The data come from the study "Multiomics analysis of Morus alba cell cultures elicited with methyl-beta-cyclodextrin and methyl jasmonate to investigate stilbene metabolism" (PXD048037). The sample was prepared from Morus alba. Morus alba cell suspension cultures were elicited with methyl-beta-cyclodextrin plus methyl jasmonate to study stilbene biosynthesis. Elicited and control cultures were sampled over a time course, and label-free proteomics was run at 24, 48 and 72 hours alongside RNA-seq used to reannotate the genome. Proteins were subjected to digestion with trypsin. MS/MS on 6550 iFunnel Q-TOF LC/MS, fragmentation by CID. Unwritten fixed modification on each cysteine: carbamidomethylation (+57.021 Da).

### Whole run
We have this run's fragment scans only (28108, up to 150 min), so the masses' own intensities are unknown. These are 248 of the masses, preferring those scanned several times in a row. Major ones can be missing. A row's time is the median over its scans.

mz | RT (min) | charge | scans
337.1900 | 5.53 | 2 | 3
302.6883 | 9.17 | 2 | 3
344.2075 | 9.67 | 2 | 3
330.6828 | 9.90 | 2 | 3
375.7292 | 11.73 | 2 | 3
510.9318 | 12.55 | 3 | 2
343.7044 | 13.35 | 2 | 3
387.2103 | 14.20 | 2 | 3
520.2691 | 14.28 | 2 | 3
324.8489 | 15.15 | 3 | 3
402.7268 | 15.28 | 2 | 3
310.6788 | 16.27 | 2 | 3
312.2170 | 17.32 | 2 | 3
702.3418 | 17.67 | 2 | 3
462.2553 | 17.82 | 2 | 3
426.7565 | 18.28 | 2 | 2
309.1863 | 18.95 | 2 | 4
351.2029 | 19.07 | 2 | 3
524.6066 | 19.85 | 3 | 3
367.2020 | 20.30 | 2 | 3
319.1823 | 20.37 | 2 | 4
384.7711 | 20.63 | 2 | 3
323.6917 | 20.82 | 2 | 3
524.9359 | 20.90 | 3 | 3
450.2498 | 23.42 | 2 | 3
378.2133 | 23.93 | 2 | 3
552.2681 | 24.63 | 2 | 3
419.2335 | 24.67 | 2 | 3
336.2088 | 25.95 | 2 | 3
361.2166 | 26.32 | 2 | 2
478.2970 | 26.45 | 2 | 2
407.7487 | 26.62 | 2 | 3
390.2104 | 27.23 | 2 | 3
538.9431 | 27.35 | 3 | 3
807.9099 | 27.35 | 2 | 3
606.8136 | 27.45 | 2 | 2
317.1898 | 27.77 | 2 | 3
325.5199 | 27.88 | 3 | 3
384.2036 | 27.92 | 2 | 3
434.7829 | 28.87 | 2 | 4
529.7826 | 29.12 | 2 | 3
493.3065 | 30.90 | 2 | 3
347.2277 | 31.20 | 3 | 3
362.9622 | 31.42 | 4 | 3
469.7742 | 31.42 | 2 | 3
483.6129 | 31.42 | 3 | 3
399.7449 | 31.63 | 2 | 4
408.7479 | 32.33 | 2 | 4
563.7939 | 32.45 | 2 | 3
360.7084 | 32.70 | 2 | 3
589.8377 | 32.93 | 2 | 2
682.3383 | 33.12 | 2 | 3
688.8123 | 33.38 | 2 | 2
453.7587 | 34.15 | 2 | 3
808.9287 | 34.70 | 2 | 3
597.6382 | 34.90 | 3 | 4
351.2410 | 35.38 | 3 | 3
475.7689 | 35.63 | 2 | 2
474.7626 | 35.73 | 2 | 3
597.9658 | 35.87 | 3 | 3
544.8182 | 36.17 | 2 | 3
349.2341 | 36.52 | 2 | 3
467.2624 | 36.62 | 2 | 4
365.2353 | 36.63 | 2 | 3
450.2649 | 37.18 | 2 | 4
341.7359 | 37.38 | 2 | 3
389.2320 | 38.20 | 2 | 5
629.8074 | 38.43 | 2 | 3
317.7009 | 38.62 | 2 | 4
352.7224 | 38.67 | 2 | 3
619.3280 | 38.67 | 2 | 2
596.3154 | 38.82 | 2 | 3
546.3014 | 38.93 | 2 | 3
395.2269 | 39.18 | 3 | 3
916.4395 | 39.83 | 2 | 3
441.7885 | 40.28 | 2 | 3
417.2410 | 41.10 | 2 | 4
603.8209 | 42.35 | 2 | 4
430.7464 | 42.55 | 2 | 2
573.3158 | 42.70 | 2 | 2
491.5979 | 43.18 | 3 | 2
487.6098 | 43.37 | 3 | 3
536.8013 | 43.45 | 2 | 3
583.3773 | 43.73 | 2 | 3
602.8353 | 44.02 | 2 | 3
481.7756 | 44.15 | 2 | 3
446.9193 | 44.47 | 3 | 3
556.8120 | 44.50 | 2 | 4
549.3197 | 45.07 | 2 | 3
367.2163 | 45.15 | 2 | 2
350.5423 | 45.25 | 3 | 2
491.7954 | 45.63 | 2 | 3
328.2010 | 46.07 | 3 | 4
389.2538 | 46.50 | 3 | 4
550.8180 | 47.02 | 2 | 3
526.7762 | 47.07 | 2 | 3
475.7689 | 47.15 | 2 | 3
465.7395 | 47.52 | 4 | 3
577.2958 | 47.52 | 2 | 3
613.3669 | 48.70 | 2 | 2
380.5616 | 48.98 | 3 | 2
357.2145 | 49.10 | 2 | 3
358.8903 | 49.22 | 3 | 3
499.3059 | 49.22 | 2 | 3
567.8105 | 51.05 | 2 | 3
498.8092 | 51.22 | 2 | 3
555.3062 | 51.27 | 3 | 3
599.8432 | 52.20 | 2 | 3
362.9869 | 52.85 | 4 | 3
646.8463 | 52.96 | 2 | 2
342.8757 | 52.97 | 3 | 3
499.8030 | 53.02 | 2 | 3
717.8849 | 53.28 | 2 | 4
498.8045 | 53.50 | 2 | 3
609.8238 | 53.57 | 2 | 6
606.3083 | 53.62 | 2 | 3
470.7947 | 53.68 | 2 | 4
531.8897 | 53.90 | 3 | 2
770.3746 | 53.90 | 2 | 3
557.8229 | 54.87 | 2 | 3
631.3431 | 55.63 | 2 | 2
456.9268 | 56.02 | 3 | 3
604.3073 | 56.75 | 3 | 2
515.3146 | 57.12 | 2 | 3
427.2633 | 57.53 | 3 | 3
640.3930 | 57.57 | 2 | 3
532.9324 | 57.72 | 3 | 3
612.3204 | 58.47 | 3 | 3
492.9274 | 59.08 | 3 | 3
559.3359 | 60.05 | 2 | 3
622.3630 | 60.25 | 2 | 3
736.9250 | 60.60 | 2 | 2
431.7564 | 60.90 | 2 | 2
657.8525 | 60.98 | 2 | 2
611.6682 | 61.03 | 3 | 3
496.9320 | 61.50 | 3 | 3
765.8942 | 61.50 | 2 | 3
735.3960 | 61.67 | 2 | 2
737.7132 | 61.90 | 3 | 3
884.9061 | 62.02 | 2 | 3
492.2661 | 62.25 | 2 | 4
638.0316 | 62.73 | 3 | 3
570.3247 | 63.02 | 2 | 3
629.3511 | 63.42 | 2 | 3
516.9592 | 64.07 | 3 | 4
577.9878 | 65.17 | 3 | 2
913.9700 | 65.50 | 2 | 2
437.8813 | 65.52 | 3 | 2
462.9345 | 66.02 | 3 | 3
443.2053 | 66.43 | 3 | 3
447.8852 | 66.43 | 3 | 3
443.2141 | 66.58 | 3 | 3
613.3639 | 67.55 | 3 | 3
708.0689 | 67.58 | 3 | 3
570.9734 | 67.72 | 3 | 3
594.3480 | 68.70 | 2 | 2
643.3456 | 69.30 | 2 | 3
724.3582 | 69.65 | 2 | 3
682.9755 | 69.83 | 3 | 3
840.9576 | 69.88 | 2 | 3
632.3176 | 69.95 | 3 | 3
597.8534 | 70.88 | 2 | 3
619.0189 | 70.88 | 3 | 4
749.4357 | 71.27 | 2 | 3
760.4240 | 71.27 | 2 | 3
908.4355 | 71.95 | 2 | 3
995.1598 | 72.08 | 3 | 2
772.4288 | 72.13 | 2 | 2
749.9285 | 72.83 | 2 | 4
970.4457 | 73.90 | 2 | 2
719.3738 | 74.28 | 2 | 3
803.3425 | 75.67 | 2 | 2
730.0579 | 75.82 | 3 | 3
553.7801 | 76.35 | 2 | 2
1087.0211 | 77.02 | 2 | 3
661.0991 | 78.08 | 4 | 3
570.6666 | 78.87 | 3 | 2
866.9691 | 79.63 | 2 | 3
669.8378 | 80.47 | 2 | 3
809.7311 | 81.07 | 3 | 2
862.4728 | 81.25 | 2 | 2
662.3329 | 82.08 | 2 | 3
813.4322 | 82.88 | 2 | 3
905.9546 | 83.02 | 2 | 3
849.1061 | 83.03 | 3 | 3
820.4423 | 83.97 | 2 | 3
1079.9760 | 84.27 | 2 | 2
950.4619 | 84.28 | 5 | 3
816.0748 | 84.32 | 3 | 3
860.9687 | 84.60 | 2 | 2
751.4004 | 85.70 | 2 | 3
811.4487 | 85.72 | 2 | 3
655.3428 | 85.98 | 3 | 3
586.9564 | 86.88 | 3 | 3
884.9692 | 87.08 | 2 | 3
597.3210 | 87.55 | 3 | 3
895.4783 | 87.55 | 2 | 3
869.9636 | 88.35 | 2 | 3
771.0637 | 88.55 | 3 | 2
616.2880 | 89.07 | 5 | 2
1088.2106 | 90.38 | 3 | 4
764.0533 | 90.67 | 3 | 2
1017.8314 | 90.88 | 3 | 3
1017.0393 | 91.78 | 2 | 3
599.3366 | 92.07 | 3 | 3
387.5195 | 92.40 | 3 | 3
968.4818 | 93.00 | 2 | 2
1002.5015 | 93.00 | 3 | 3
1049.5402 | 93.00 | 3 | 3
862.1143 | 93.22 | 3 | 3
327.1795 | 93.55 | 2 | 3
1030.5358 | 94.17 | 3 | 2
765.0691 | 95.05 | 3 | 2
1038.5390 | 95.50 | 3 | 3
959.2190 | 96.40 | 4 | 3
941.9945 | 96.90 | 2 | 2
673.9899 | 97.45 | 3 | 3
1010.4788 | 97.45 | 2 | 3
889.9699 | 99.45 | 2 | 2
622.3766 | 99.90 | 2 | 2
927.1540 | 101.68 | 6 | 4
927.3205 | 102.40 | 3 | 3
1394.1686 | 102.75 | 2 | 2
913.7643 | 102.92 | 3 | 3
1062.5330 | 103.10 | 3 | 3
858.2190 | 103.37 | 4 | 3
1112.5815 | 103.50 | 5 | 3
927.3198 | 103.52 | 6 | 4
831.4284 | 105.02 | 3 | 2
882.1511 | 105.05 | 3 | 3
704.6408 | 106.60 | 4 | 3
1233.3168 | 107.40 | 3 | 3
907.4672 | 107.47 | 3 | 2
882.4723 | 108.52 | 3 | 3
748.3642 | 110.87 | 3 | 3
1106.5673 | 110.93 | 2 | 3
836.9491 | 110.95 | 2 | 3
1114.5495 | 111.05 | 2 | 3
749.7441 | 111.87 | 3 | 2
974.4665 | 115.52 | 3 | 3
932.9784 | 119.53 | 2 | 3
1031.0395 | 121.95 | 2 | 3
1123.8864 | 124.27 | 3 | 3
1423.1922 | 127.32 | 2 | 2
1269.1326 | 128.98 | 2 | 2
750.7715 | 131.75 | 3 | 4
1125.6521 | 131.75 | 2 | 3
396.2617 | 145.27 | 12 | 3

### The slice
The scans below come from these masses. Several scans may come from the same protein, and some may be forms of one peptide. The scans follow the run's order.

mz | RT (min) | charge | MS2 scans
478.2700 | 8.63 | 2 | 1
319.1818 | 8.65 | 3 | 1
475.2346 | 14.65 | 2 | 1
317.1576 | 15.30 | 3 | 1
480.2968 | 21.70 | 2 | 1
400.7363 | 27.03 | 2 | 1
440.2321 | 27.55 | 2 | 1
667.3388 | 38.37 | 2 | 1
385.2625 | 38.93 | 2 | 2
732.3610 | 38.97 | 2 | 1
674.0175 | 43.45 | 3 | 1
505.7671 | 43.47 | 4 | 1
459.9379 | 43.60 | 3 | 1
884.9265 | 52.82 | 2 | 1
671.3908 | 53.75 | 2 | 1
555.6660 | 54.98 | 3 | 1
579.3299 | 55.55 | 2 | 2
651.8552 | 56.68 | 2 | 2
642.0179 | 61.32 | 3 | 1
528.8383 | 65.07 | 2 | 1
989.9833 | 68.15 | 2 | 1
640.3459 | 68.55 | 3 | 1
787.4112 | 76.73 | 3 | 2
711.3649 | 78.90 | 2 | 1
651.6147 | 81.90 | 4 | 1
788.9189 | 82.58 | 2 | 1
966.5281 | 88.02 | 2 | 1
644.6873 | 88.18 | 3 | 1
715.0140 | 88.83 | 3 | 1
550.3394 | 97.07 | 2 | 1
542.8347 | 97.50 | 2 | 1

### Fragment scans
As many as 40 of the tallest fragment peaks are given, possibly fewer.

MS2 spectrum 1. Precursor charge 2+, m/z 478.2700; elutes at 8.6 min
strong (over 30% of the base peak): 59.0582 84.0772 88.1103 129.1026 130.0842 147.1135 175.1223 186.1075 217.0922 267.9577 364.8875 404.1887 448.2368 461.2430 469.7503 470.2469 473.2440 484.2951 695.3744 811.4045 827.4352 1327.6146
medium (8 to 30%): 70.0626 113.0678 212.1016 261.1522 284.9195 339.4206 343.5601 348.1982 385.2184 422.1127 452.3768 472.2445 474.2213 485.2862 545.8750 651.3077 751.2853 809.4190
Best hit: RVEVPNNK
Chance of being right: 0.80
Lower-ranked matches: something else, probability 0.20
Protein: Far upstream element-binding protein 3 (L484_026110, W9RG82, Morus notabilis), if the peptide is right
Annotated peaks: 70.0626 imm. P; 129.1026 y1-H2O; 130.0842 y1-NH3; 147.1135 y1; 261.1522 y2; 348.1982 b6 2+; 385.2184 b3; 469.7503 precursor-NH3 2+; 472.2445 y4; 484.2951 b4; 695.3744 b6; 809.4190 b7

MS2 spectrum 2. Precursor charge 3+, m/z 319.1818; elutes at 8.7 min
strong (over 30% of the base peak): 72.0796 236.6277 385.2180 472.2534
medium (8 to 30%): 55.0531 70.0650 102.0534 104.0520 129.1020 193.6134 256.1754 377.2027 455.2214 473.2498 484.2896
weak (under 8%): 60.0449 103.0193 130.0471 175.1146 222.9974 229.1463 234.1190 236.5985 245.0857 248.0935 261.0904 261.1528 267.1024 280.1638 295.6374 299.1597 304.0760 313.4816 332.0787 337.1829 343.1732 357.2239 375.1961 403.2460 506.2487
Best hit: RVEVPNNK
Chance of being right: 0.98
Protein: Far upstream element-binding protein 3 (L484_026110, W9RG82, Morus notabilis)
Annotated peaks: 70.0650 imm. P; 72.0796 imm. V; 102.0534 imm. E; 129.1020 y1-H2O; 236.6277 y4 2+; 256.1754 b2; 261.1528 y2; 357.2239 a3; 375.1961 y3; 385.2180 b3; 455.2214 y4-NH3; 472.2534 y4; 484.2896 b4

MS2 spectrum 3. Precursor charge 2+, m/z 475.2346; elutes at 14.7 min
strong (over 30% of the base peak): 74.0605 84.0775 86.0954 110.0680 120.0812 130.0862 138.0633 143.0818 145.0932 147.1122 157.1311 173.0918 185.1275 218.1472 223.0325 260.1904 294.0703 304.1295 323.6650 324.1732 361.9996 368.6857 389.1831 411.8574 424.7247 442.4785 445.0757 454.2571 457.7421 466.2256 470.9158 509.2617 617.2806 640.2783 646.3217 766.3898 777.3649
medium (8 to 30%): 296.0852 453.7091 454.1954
Best hit: TAMHGFSAK
Chance of being right: 0.99
Protein: Inhibitor I9 domain-containing protein (L484_003889, W9S1E1, Morus notabilis)
Annotated peaks: 74.0605 a1; 110.0680 imm. H; 120.0812 imm. F; 130.0862 y1-NH3; 145.0932 a2; 147.1122 y1; 173.0918 b2; 218.1472 y2; 304.1295 b3; 323.6650 y6 2+; 389.1831 y7 2+; 466.2256 precursor-H2O 2+; 509.2617 y5; 646.3217 y6; 777.3649 y7

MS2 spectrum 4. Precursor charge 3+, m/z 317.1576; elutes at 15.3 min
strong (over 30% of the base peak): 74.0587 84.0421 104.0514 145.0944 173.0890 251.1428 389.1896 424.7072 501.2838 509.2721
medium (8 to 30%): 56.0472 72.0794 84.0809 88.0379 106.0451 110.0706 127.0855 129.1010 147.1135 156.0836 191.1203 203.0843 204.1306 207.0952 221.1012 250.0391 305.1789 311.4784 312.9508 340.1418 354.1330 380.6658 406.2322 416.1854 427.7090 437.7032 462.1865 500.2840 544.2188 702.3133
Same neutral mass as scan 3, in a different charge state. Recurring here: that scan's b2, y1, y5 and y7 2+.
Best hit: TAMHGFSAK
Chance of being right: 0.95
Protein: Inhibitor I9 domain-containing protein (L484_003889, W9S1E1, Morus notabilis)
Annotated peaks: 74.0587 y1 2+; 84.0809 imm. K-NH3; 104.0514 imm. M; 110.0706 imm. H; 129.1010 y1-H2O; 145.0944 a2; 147.1135 y1; 173.0890 b2; 203.0843 int. AM; 221.1012 b4 2+; 305.1789 y3; 311.4784 precursor-NH3 3+; 340.1418 int. AMH; 389.1896 y7 2+; 424.7072 y8 2+; 509.2721 y5

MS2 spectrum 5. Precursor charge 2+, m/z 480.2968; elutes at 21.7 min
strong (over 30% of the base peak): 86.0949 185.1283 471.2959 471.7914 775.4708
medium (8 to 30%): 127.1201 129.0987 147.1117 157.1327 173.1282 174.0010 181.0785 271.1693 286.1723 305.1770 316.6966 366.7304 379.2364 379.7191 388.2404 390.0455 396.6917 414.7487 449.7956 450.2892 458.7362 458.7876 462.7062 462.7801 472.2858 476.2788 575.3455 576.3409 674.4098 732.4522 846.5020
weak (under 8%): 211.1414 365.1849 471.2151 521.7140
Best hit: IATVVK[+43.0058]SAK
Chance of being right: 0.90
Protein: 60S acidic ribosomal protein P1-1 (L484_003256, W9RA28, Morus notabilis)
Annotated peaks: 86.0949 imm. L/I; 147.1117 y1; 157.1327 a2; 185.1283 b2; 286.1723 b3; 305.1770 y3; 379.2364 y7-H2O 2+; 379.7191 y7-NH3 2+; 388.2404 y7 2+; 414.7487 y8-H2O 2+; 471.2959 precursor-H2O 2+; 471.7914 precursor-NH3 2+; 476.2788 y4; 575.3455 y5; 674.4098 y6; 775.4708 y7; 846.5020 y8

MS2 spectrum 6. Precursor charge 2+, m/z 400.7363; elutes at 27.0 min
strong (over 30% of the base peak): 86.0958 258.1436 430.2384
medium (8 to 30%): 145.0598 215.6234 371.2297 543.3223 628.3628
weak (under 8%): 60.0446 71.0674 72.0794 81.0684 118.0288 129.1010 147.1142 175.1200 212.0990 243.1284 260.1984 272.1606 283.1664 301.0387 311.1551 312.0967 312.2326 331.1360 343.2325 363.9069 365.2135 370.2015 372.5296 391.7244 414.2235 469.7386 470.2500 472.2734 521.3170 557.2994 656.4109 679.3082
Best hit: SGILPASR
Chance of being right: 0.90
Protein: Pyrroline-5-carboxylate reductase (P5CRI, A0A7S8MU93, Morus alba)
Annotated peaks: 60.0446 a1; 86.0958 imm. L/I; 145.0598 b2; 175.1200 y1; 215.6234 y4 2+; 258.1436 b3; 343.2325 a4; 371.2297 b4; 391.7244 precursor-H2O 2+; 430.2384 y4; 543.3223 y5; 656.4109 y6

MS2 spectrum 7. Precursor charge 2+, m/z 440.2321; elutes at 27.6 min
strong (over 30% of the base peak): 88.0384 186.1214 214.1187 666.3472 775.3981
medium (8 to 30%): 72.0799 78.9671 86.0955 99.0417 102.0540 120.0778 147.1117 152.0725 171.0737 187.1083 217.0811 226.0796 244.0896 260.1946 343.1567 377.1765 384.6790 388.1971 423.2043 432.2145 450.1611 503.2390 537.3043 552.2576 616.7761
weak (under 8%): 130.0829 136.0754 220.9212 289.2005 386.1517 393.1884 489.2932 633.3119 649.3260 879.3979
Best hit: NVENYIK
Chance of being right: 0.95
Protein: pantetheine-phosphate adenylyltransferase (L484_014601, W9QYS2, Morus notabilis)
Annotated peaks: 72.0799 imm. V; 86.0955 imm. L/I; 102.0540 imm. E; 136.0754 imm. Y; 147.1117 y1; 186.1214 a2; 214.1187 b2; 226.0796 int. EN-H2O; 244.0896 int. EN; 260.1946 y2; 343.1567 b3; 537.3043 y4; 649.3260 y5-NH3; 666.3472 y5

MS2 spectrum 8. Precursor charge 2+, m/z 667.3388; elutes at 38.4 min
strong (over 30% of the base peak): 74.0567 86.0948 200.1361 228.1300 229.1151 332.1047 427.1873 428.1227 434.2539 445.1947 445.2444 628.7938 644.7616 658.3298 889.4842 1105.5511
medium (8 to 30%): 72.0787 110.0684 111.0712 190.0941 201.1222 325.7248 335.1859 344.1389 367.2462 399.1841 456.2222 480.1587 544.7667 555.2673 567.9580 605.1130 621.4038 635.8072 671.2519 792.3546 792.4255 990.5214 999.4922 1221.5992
Best hit: LDDTPCVVVTSK
Chance of being right: 0.99
Protein: Endoplasmin homolog (L484_021880, W9SBY5, Morus notabilis)
Annotated peaks: 72.0787 imm. V; 86.0948 imm. L/I; 201.1222 a2; 229.1151 b2; 332.1047 int. DDT; 335.1859 y3; 344.1389 b3; 427.1873 b4-H2O; 434.2539 y4; 445.1947 b4; 445.2444 y8 2+; 456.2222 int. PCVV; 544.7667 y10-NH3 2+; 658.3298 precursor-H2O 2+; 792.4255 y7; 889.4842 y8; 990.5214 y9; 999.4922 b9; 1105.5511 y10

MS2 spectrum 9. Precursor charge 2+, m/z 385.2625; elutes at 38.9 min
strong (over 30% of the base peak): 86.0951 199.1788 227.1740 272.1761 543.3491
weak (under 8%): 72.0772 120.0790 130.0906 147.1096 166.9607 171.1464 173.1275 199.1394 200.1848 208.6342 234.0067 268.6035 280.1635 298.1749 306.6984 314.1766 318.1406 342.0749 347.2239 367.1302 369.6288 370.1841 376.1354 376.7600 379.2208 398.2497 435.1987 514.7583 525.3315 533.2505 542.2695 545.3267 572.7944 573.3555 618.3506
Best hit: not identified

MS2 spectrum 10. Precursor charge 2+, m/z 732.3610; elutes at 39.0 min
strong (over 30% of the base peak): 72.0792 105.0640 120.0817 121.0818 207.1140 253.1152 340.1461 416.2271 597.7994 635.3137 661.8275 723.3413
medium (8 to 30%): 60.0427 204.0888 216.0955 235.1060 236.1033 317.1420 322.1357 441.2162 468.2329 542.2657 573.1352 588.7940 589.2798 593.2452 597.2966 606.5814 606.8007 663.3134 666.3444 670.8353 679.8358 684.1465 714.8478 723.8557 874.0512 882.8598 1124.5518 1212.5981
Best hit: SQTVQLHSATASFS
Chance of being right: 0.90
Protein: a variant or close relative of Inhibitor I9 domain-containing protein (L484_003889, W9S1E1, Morus notabilis)
Annotated peaks: 60.0427 a1; 72.0792 imm. V; 120.0817 imm. F; 216.0955 b2; 235.1060 y2-H2O; 253.1152 y2; 317.1420 b3; 322.1357 y3-H2O; 340.1461 y3; 597.2966 b12-H2O 2+; 597.7994 b12-H2O 2+ isotope; 679.8358 b13 2+; 723.3413 precursor-H2O 2+; 1124.5518 b11

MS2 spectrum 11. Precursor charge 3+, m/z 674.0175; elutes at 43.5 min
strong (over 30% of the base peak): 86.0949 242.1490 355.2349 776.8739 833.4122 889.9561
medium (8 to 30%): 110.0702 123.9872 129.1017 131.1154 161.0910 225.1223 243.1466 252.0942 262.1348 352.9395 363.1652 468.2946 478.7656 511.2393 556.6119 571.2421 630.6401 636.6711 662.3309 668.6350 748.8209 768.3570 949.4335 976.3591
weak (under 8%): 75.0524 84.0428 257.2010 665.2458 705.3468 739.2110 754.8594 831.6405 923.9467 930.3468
Best hit: IQLIPQHLQEGDESKER
Chance of being right: 0.90
Protein: Far upstream element-binding protein 3 (L484_026110, W9RG82, Morus notabilis)
Annotated peaks: 86.0949 imm. L/I; 110.0702 imm. H; 225.1223 b2-NH3; 242.1490 b2; 355.2349 b3; 768.3570 y13-NH3 2+; 776.8739 y13 2+; 833.4122 y14 2+; 889.9561 y15 2+; 949.4335 y8

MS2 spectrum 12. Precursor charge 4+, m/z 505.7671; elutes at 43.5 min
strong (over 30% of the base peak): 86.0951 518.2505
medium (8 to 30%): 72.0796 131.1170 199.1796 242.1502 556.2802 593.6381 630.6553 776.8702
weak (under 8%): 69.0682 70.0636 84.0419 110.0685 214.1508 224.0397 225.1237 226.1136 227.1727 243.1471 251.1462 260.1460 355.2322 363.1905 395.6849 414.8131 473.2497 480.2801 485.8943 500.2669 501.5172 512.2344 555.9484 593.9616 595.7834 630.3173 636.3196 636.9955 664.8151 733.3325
The same neutral mass as scan 11, in a different charge state and at about the same time. Shared peaks include scan 11's b2, b3 and y13 2+.
Best hit: IQLIPQHLQEGDESKER
Chance of being right: 0.90
Protein: Far upstream element-binding protein 3 (L484_026110, W9RG82, Morus notabilis)
Annotated peaks: 70.0636 imm. P; 86.0951 imm. L/I; 110.0685 imm. H; 199.1796 int. LI-CO; 214.1508 a2; 225.1237 b2-NH3; 227.1727 int. LI; 242.1502 b2; 251.1462 y4-H2O 2+; 260.1460 y4 2+; 355.2322 b3; 485.8943 y12 3+; 501.5172 precursor-NH3 4+; 518.2505 y13 3+; 555.9484 y14 3+; 556.2802 y14 3+ isotope; 593.6381 y15 3+; 595.7834 y10 2+; 630.3173 y5-H2O; 636.3196 y16 3+; 776.8702 y13 2+

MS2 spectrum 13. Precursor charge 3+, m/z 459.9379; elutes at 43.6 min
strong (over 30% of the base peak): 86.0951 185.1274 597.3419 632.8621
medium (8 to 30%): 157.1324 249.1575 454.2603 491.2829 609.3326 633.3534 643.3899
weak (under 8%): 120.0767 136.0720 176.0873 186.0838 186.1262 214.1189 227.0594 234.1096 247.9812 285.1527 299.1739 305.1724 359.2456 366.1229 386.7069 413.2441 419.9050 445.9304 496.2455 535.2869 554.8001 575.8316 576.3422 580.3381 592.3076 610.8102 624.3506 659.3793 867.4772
Best hit: LANVLHAK[+43.0058]ELAR
Chance of being right: 0.85
Lower-ranked matches: something else, probability 0.15
Protein: Short-chain dehydrogenase TIC 32 (L484_024263, W9QPK6, Morus notabilis)
Annotated peaks: 86.0951 imm. L/I; 157.1324 a2; 185.1274 b2; 214.1189 int. NV; 299.1739 b3; 359.2456 y3; 454.2603 precursor-NH3 3+; 597.3419 y10 2+; 624.3506 y11-NH3 2+; 632.8621 y11 2+; 659.3793 y5; 867.4772 y7

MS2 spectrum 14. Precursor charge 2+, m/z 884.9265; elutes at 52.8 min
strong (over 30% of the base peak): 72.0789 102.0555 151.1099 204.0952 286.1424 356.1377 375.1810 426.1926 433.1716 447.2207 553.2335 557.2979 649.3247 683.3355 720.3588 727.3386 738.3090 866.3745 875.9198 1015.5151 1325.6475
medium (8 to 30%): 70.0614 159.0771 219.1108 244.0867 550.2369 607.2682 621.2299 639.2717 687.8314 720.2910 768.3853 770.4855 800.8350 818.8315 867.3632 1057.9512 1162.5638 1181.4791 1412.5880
Best hit: VGEGTYMQSLDGSSPIK
Chance of being right: 0.90
Protein: 3'(2'),5'-bisphosphate nucleotidase (L484_020691, W9QUB9, Morus notabilis)
Annotated peaks: 72.0789 imm. V; 102.0555 imm. E; 286.1424 b3; 426.1926 b5-H2O; 607.2682 b6; 720.2910 b7-H2O; 738.3090 b7; 866.3745 b8; 875.9198 precursor-H2O 2+; 1162.5638 y11; 1325.6475 y12; 1412.5880 b14

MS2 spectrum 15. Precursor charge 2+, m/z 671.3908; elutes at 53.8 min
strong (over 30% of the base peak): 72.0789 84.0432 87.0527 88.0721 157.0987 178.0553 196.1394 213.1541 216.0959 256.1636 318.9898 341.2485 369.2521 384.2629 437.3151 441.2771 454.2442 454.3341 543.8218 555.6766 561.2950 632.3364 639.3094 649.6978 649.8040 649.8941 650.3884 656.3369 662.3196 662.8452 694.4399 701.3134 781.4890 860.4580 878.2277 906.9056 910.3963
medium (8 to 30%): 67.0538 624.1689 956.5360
Best hit: VGVLIGK[+43.0058]AGDTIR
Chance of being right: 0.90
Protein: Far upstream element-binding protein 3 (L484_026110, W9RG82, Morus notabilis)
Annotated peaks: 72.0789 imm. V; 157.0987 b2; 256.1636 b3; 369.2521 b4; 543.8218 y10 2+; 561.2950 y5; 632.3364 y6; 781.4890 b8; 860.4580 y8

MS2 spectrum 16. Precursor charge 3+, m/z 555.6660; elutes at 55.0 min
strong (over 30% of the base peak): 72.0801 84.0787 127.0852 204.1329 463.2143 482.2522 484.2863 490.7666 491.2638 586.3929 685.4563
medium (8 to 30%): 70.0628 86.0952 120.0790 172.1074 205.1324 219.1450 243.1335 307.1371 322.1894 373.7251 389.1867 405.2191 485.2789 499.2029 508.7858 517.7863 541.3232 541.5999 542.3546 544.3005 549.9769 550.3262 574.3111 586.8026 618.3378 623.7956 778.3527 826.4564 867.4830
Best hit: RVEVPNNK[+43.0058]VGVLIGK
Chance of being right: 0.40
Lower-ranked matches: something else, probability 0.60
Protein: Far upstream element-binding protein 3 (L484_026110, W9RG82, Morus notabilis), if the peptide is right
Annotated peaks: 70.0628 imm. P; 72.0801 imm. V; 86.0952 imm. L/I; 120.0790 b2-NH3 2+; 204.1329 y2; 405.2191 b7 2+; 482.2522 b8-NH3 2+; 484.2863 b4; 490.7666 b8 2+; 491.2638 b8 2+ isotope; 586.3929 y6; 618.3378 b11 2+; 685.4563 y7

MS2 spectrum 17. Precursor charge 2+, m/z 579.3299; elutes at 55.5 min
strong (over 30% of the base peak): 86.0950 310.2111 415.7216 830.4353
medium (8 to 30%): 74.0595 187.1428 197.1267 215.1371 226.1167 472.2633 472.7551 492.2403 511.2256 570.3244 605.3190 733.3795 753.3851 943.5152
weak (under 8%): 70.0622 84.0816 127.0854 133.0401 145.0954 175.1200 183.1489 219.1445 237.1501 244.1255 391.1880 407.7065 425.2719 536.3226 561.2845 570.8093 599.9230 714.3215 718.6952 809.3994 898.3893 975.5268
Best hit: LTLPQLTSER
Chance of being right: 0.99
Protein: Ribosome-recycling factor, chloroplastic (L484_025073, W9QT72, Morus notabilis)
Annotated peaks: 70.0622 imm. P; 74.0595 imm. T; 86.0950 imm. L/I; 175.1200 y1; 187.1428 a2; 197.1267 b2-H2O; 215.1371 b2; 226.1167 int. PQ; 310.2111 b3-H2O; 391.1880 y3; 415.7216 y7 2+; 425.2719 b4; 472.2633 y8 2+; 492.2403 y4; 570.3244 precursor-H2O 2+; 570.8093 precursor-NH3 2+; 605.3190 y5; 733.3795 y6; 830.4353 y7; 943.5152 y8

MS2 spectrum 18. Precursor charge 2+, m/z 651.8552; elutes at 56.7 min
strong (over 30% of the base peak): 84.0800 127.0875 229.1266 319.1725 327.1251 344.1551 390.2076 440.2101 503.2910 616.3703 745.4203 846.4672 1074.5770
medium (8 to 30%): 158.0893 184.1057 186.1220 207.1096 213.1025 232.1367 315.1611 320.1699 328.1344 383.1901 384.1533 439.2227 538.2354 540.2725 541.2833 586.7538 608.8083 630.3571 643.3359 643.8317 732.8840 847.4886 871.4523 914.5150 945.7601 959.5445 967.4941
Best hit: GK[+43.0058]DITELIASGR
Chance of being right: 0.85
Lower-ranked matches: something else, probability 0.15
Protein: 60S acidic ribosomal protein P2B (L484_009000, W9QTA2, Morus notabilis)
Annotated peaks: 158.0893 y1-NH3; 229.1266 b2; 232.1367 y2; 319.1725 y3; 327.1251 b3-NH3; 344.1551 b3; 390.2076 y4; 439.2227 b4-H2O; 440.2101 b4-NH3; 503.2910 y5; 540.2725 b5-H2O; 616.3703 y6; 643.3359 precursor-NH3 2+; 745.4203 y7; 846.4672 y8; 959.5445 y9; 967.4941 b9-NH3; 1074.5770 y10

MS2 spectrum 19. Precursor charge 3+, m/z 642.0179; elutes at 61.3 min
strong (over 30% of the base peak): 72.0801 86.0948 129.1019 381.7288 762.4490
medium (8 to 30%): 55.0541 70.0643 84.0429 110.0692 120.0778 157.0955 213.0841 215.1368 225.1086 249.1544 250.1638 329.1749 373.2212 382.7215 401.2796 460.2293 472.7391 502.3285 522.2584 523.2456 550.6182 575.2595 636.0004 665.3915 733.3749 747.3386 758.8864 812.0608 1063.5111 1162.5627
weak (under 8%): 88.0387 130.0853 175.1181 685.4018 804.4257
Best hit: KAEQYLADSGVPYTIIR
Chance of being right: 0.90
Protein: NAD(P)-binding domain-containing protein (L484_021269, W9SIH0, Morus notabilis)
Annotated peaks: 70.0643 imm. P; 72.0801 imm. V; 84.0429 imm. E-H2O; 86.0948 imm. L/I; 88.0387 imm. D; 129.1019 int. GV-CO; 157.0955 int. GV; 175.1181 y1; 215.1368 int. TI; 373.2212 y6-NH3 2+; 381.7288 y6 2+; 401.2796 y3; 460.2293 b8 2+; 502.3285 y4; 523.2456 b10-H2O 2+; 636.0004 precursor-H2O 3+; 665.3915 y5; 733.3749 b6; 762.4490 y6; 804.4257 b7; 1063.5111 b10; 1162.5627 b11

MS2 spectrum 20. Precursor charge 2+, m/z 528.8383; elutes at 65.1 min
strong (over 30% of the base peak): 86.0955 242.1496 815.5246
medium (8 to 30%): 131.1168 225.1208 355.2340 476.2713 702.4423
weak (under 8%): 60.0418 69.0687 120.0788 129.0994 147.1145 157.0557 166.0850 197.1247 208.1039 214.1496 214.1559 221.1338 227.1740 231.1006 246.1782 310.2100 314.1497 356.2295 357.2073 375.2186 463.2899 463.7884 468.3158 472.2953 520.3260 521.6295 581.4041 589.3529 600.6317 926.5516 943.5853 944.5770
Best hit: IQLLLTEVK
Chance of being right: 0.99
Protein: 60S acidic ribosomal protein P2B (L484_009000, W9QTA2, Morus notabilis)
Annotated peaks: 86.0955 imm. L/I; 147.1145 y1; 214.1559 a2; 225.1208 b2-NH3; 227.1740 int. LL; 242.1496 b2; 246.1782 y2; 355.2340 b3; 357.2073 y3-H2O; 375.2186 y3; 463.2899 y8-H2O 2+; 463.7884 y8-NH3 2+; 468.3158 b4; 472.2953 y8 2+; 476.2713 y4; 520.3260 precursor-NH3 2+; 581.4041 b5; 589.3529 y5; 702.4423 y6; 815.5246 y7; 926.5516 y8-NH3; 943.5853 y8

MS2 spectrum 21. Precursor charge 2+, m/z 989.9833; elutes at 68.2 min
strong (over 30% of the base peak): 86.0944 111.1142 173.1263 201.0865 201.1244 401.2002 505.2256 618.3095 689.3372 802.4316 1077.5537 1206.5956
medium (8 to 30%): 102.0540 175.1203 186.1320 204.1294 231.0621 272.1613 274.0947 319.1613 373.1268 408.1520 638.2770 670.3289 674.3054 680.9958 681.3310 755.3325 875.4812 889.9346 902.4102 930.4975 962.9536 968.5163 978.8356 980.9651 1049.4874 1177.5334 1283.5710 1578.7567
Best hit: SLAEGDTVEFQIAIADDGK
Chance of being right: 0.99
Protein: Glycine-rich protein 2 (L484_026671, W9SMZ6, Morus notabilis)
Annotated peaks: 86.0944 imm. L/I; 102.0540 imm. E; 173.1263 a2; 201.0865 int. AE; 201.1244 b2; 231.0621 int. DD; 272.1613 b3; 319.1613 y3; 401.2002 b4; 505.2256 y5; 618.3095 y6; 674.3054 b7; 689.3372 y7; 802.4316 y8; 889.9346 y17 2+; 902.4102 b9; 930.4975 y9; 980.9651 precursor-H2O 2+; 1049.4874 b10; 1077.5537 y10; 1177.5334 b11; 1206.5956 y11; 1578.7567 y15

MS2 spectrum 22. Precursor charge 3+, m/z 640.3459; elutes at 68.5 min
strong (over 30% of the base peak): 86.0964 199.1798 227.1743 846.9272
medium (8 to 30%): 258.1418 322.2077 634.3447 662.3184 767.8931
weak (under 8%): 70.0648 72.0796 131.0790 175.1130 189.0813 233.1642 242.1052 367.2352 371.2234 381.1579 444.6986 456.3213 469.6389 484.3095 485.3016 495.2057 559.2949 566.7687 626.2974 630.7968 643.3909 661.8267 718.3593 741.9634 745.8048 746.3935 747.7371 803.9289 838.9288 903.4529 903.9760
Best hit: none found

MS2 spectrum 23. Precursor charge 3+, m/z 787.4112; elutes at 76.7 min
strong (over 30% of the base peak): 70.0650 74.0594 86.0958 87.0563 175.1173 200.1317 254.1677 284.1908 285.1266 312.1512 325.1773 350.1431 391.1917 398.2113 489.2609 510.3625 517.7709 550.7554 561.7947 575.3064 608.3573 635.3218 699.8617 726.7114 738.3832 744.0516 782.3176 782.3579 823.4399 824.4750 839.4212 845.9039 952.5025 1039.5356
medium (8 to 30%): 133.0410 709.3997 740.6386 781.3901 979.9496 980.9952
Best hit: HFLPITNPGGSSISLTYIASER
Chance of being right: 0.99
Protein: Enoyl-[acyl-carrier-protein] reductase [NADH], chloroplastic (L484_018412, W9QYC5, Morus notabilis)
Annotated peaks: 70.0650 imm. P; 74.0594 imm. T; 86.0958 imm. L/I; 87.0563 imm. N; 175.1173 y1; 391.1917 y3; 398.2113 b3; 489.2609 b9 2+; 517.7709 b10 2+; 575.3064 y5; 608.3573 b5; 709.3997 b6; 823.4399 b7; 839.4212 y7; 952.5025 y8; 1039.5356 y9

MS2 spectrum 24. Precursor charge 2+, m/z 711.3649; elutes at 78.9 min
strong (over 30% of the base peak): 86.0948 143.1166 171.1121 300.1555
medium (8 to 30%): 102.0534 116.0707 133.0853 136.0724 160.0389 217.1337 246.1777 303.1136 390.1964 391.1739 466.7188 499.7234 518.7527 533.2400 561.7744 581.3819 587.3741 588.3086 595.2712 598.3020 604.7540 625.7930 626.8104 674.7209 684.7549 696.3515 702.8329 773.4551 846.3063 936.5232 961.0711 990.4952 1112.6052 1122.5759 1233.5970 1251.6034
Best hit: GIEDAYWELVVK
Chance of being right: 0.90
Protein: Uncharacterized protein (L484_001779, W9QU78, Morus notabilis)
Annotated peaks: 86.0948 imm. L/I; 102.0534 imm. E; 143.1166 a2; 171.1121 b2; 246.1777 y2; 300.1555 b3; 587.3741 y5; 773.4551 y6; 936.5232 y7; 1122.5759 y9; 1233.5970 y10-H2O; 1251.6034 y10

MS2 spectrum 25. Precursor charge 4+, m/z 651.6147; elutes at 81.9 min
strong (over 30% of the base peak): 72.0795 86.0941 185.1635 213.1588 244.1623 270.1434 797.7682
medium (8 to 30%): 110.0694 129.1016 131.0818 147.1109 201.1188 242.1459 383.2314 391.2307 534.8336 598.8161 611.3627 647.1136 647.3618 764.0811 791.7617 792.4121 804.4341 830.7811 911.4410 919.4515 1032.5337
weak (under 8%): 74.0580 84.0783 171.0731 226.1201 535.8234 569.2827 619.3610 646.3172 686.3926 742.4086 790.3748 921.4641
Best hit: LVTGGTENHLVLWDLRPLGLTGNK
Chance of being right: 0.90
Protein: Serine hydroxymethyltransferase (L484_026837, W9RUJ2, Morus notabilis)
Annotated peaks: 72.0795 imm. V; 86.0941 imm. L/I; 110.0694 imm. H; 129.1016 y1-H2O; 131.0818 y2 2+; 147.1109 y1; 185.1635 a2; 213.1588 b2; 391.2307 y8-H2O 2+; 534.8336 y10 2+; 611.3627 y16 3+; 647.1136 precursor-H2O 4+; 647.3618 precursor-NH3 4+; 764.0811 y21 3+; 797.7682 y22 3+; 830.7811 y23 3+

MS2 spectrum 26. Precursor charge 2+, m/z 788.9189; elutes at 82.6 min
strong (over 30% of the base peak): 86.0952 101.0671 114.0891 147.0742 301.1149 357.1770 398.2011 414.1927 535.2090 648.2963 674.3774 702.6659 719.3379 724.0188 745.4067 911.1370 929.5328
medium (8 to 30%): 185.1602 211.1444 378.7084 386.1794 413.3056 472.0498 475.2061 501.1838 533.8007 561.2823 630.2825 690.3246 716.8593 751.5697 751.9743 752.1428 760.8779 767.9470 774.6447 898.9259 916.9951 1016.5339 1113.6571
Best hit: GDQYAIALALLDEGK
Chance of being right: 0.99
Protein: 3'(2'),5'-bisphosphate nucleotidase (L484_020691, W9QUB9, Morus notabilis)
Annotated peaks: 86.0952 imm. L/I; 301.1149 b3; 535.2090 b5; 561.2823 y5; 630.2825 b6-H2O; 648.2963 b6; 674.3774 y6; 719.3379 b7; 745.4067 y7; 929.5328 y9; 1016.5339 b10; 1113.6571 y11

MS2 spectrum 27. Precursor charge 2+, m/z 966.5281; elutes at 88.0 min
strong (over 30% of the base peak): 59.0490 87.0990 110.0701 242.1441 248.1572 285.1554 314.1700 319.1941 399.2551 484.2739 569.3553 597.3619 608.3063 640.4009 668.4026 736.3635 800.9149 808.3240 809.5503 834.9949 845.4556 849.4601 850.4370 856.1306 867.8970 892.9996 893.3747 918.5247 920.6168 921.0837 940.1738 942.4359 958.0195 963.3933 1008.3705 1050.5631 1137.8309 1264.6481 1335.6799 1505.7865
Best hit: ELALGLASQTVLGAASMATK
Chance of being right: 0.99
Protein: Pyrroline-5-carboxylate reductase (P5CRI, A0A7S8MU93, Morus alba)
Annotated peaks: 248.1572 y2; 314.1700 b3; 319.1941 y3; 484.2739 b5; 597.3619 b6; 608.3063 y6; 640.4009 a7; 668.4026 b7; 736.3635 y8; 845.4556 y18 2+; 849.4601 y9; 892.9996 y19-H2O 2+; 958.0195 precursor-NH3 2+; 1264.6481 y13; 1335.6799 y14; 1505.7865 y16

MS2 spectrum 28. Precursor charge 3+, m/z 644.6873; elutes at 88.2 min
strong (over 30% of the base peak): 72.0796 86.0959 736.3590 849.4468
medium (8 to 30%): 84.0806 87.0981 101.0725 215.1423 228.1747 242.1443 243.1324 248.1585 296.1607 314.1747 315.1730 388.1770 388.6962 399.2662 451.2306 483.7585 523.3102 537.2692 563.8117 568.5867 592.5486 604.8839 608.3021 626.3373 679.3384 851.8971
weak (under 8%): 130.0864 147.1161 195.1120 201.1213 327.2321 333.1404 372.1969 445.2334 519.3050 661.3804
Same neutral mass as scan 27, in a different charge state and at about the same time. Shared peaks include that scan's y2, y6, y8 and y9.
Best hit: ELALGLASQTVLGAASMATK
Chance of being right: 0.90
Protein: Pyrroline-5-carboxylate reductase (P5CRI, A0A7S8MU93, Morus alba)
Annotated peaks: 72.0796 imm. V; 84.0806 imm. K-NH3; 86.0959 imm. L/I; 87.0981 imm. L/I isotope; 130.0864 y1-NH3; 201.1213 int. TV; 243.1324 b2; 248.1585 y2; 296.1607 b3-H2O; 388.1770 int. ASQT; 537.2692 y5; 608.3021 y6; 679.3384 y7; 736.3590 y8; 849.4468 y9

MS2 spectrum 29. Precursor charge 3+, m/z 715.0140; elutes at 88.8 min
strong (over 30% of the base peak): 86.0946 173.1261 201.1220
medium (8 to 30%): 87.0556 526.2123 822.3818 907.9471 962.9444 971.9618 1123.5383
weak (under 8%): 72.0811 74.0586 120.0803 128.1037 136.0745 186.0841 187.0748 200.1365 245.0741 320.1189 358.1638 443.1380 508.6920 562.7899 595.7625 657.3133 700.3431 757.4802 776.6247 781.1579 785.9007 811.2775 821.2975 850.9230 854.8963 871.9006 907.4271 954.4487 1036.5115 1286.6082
Best hit: SLEDEGLIYSTIDEFHFK
Chance of being right: 0.90
Protein: Replication factor A protein 2 (L484_004426, W9RJ75, Morus notabilis)
Annotated peaks: 74.0586 y1 2+; 86.0946 imm. L/I; 120.0803 imm. F; 136.0745 imm. Y; 173.1261 a2; 201.1220 b2; 245.0741 int. ED; 700.3431 y11 2+; 822.3818 y6; 907.4271 y15 2+; 962.9444 y16-H2O 2+; 971.9618 y16 2+; 1036.5115 y8; 1123.5383 y9; 1286.6082 y10

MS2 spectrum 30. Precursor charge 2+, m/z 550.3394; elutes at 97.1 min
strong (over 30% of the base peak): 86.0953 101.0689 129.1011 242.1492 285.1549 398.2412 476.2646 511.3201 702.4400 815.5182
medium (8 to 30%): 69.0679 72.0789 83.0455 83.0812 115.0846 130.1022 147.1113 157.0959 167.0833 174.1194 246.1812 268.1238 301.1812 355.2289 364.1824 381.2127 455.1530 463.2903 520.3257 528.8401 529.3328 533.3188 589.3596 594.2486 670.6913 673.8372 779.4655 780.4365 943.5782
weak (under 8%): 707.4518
Relative to scan 20, this peptide measures about 43.00 Da heavier. Shared peaks include scan 20's y1, y2, y4, y5, y6, y7 and y8. Moved by the same mass: that scan's b2 to 285.1549, b3 to 398.2412, b4 to 511.3201.
Best hit: [+43.0058]-IQLLLTEVK
Chance of being right: 0.85
Lower-ranked matches: something else, probability 0.15
Protein: 60S acidic ribosomal protein P2B (L484_009000, W9QTA2, Morus notabilis)
Annotated peaks: 72.0789 imm. V; 86.0953 imm. L/I; 101.0689 imm. Q; 129.1011 a1; 147.1113 y1; 157.0959 b1; 242.1492 int. QL; 246.1812 y2; 285.1549 b2; 381.2127 b3-NH3; 398.2412 b3; 463.2903 y8-H2O 2+; 476.2646 y4; 511.3201 b4; 589.3596 y5; 702.4400 y6; 707.4518 b6-H2O; 815.5182 y7; 943.5782 y8

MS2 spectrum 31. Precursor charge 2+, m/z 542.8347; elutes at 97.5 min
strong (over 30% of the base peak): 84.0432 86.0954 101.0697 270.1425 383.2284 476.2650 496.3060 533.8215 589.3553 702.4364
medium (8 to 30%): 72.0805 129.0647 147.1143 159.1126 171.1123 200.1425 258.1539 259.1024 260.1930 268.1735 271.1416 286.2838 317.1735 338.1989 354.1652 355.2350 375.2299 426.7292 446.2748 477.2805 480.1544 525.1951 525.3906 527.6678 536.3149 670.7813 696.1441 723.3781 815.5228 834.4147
Compared with scan 20, the neutral mass is about 27.99 Da heavier. Recurring here: scan 20's y1, y4, y5, y6 and y7. Shifted by that mass: that scan's b2 to 270.1425, b3 to 383.2284, b4 to 496.3060.
Best hit: [+27.9949]-IQLLLTEVK
Chance of being right: 0.90
Protein: 60S acidic ribosomal protein P2B (L484_009000, W9QTA2, Morus notabilis)
Annotated peaks: 72.0805 imm. V; 84.0432 imm. E-H2O; 86.0954 imm. L/I; 101.0697 imm. Q; 147.1143 y1; 270.1425 b2; 355.2350 a3; 375.2299 y3; 383.2284 b3; 476.2650 y4; 496.3060 b4; 533.8215 precursor-H2O 2+; 589.3553 y5; 702.4364 y6; 815.5228 y7

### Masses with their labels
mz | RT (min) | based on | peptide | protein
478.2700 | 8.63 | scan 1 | RVEVPNNK (uncertain) | Far upstream element-binding protein 3 (W9RG82), if the peptide is right
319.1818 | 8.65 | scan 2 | RVEVPNNK | Far upstream element-binding protein 3 (W9RG82)
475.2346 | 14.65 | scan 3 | TAMHGFSAK | Inhibitor I9 domain-containing protein (W9S1E1)
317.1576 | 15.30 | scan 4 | TAMHGFSAK | Inhibitor I9 domain-containing protein (W9S1E1)
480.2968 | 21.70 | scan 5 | IATVVK[+43.0058]SAK | 60S acidic ribosomal protein P1-1 (W9RA28)
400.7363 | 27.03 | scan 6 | SGILPASR | P5CRI
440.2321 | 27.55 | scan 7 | NVENYIK | pantetheine-phosphate adenylyltransferase (W9QYS2)
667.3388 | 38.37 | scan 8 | LDDTPCVVVTSK | Endoplasmin homolog (W9SBY5)
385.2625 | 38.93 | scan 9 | unknown | -
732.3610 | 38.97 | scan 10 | SQTVQLHSATASFS | a variant or close relative of Inhibitor I9 domain-containing protein (W9S1E1)
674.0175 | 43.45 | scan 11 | IQLIPQHLQEGDESKER | Far upstream element-binding protein 3 (W9RG82)
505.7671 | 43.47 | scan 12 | IQLIPQHLQEGDESKER | Far upstream element-binding protein 3 (W9RG82)
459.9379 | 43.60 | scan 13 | LANVLHAK[+43.0058]ELAR | Short-chain dehydrogenase TIC 32 (W9QPK6)
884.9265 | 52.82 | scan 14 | VGEGTYMQSLDGSSPIK | 3'(2'),5'-bisphosphate nucleotidase (W9QUB9)
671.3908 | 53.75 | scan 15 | VGVLIGK[+43.0058]AGDTIR | Far upstream element-binding protein 3 (W9RG82)
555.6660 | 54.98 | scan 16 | RVEVPNNK[+43.0058]VGVLIGK (only a guess) | Far upstream element-binding protein 3 (W9RG82), if the peptide is right
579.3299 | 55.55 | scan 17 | LTLPQLTSER | Ribosome-recycling factor, chloroplastic (W9QT72)
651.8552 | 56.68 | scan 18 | GK[+43.0058]DITELIASGR | 60S acidic ribosomal protein P2B (W9QTA2)
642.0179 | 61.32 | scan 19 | KAEQYLADSGVPYTIIR | NAD(P)-binding domain-containing protein (W9SIH0)
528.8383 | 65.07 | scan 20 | IQLLLTEVK | 60S acidic ribosomal protein P2B (W9QTA2)
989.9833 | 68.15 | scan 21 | SLAEGDTVEFQIAIADDGK | Glycine-rich protein 2 (W9SMZ6)
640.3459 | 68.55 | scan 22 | unknown | -
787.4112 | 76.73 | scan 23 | HFLPITNPGGSSISLTYIASER | Enoyl-[acyl-carrier-protein] reductase [NADH], chloroplastic (W9QYC5)
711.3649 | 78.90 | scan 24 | GIEDAYWELVVK | Uncharacterized protein (W9QU78)
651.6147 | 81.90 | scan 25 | LVTGGTENHLVLWDLRPLGLTGNK | Serine hydroxymethyltransferase (W9RUJ2)
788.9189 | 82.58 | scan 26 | GDQYAIALALLDEGK | 3'(2'),5'-bisphosphate nucleotidase (W9QUB9)
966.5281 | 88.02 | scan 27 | ELALGLASQTVLGAASMATK | P5CRI
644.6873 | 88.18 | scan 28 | ELALGLASQTVLGAASMATK | P5CRI
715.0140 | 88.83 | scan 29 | SLEDEGLIYSTIDEFHFK | Replication factor A protein 2 (W9RJ75)
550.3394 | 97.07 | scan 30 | [+43.0058]-IQLLLTEVK | 60S acidic ribosomal protein P2B (W9QTA2)
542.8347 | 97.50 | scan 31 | [+27.9949]-IQLLLTEVK | 60S acidic ribosomal protein P2B (W9QTA2)

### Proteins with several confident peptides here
- Scans 2, 11, 12 and 15: 3 peptides of Far upstream element-binding protein 3 (L484_026110, W9RG82, Morus notabilis). These scans cover residues 176-196 and 302-318 of its 761 residues. Scans 1 and 16 may belong here too.
- Scans 3, 4 and 10: 2 peptides of Inhibitor I9 domain-containing protein (L484_003889, W9S1E1, Morus notabilis) or of its close relatives.
- Scans 6, 27 and 28: 2 peptides of Pyrroline-5-carboxylate reductase (P5CRI, A0A7S8MU93, Morus alba). These scans cover residues 32-39 and 205-224 of its 274 residues.
- Scans 14 and 26: 2 peptides of 3'(2'),5'-bisphosphate nucleotidase (L484_020691, W9QUB9, Morus notabilis). These scans cover residues 149-163 and 202-218 of its 356 residues.
- Scans 18, 20, 30 and 31: 2 peptides of 60S acidic ribosomal protein P2B (L484_009000, W9QTA2, Morus notabilis). These scans cover residues 39-59 of its 116 residues.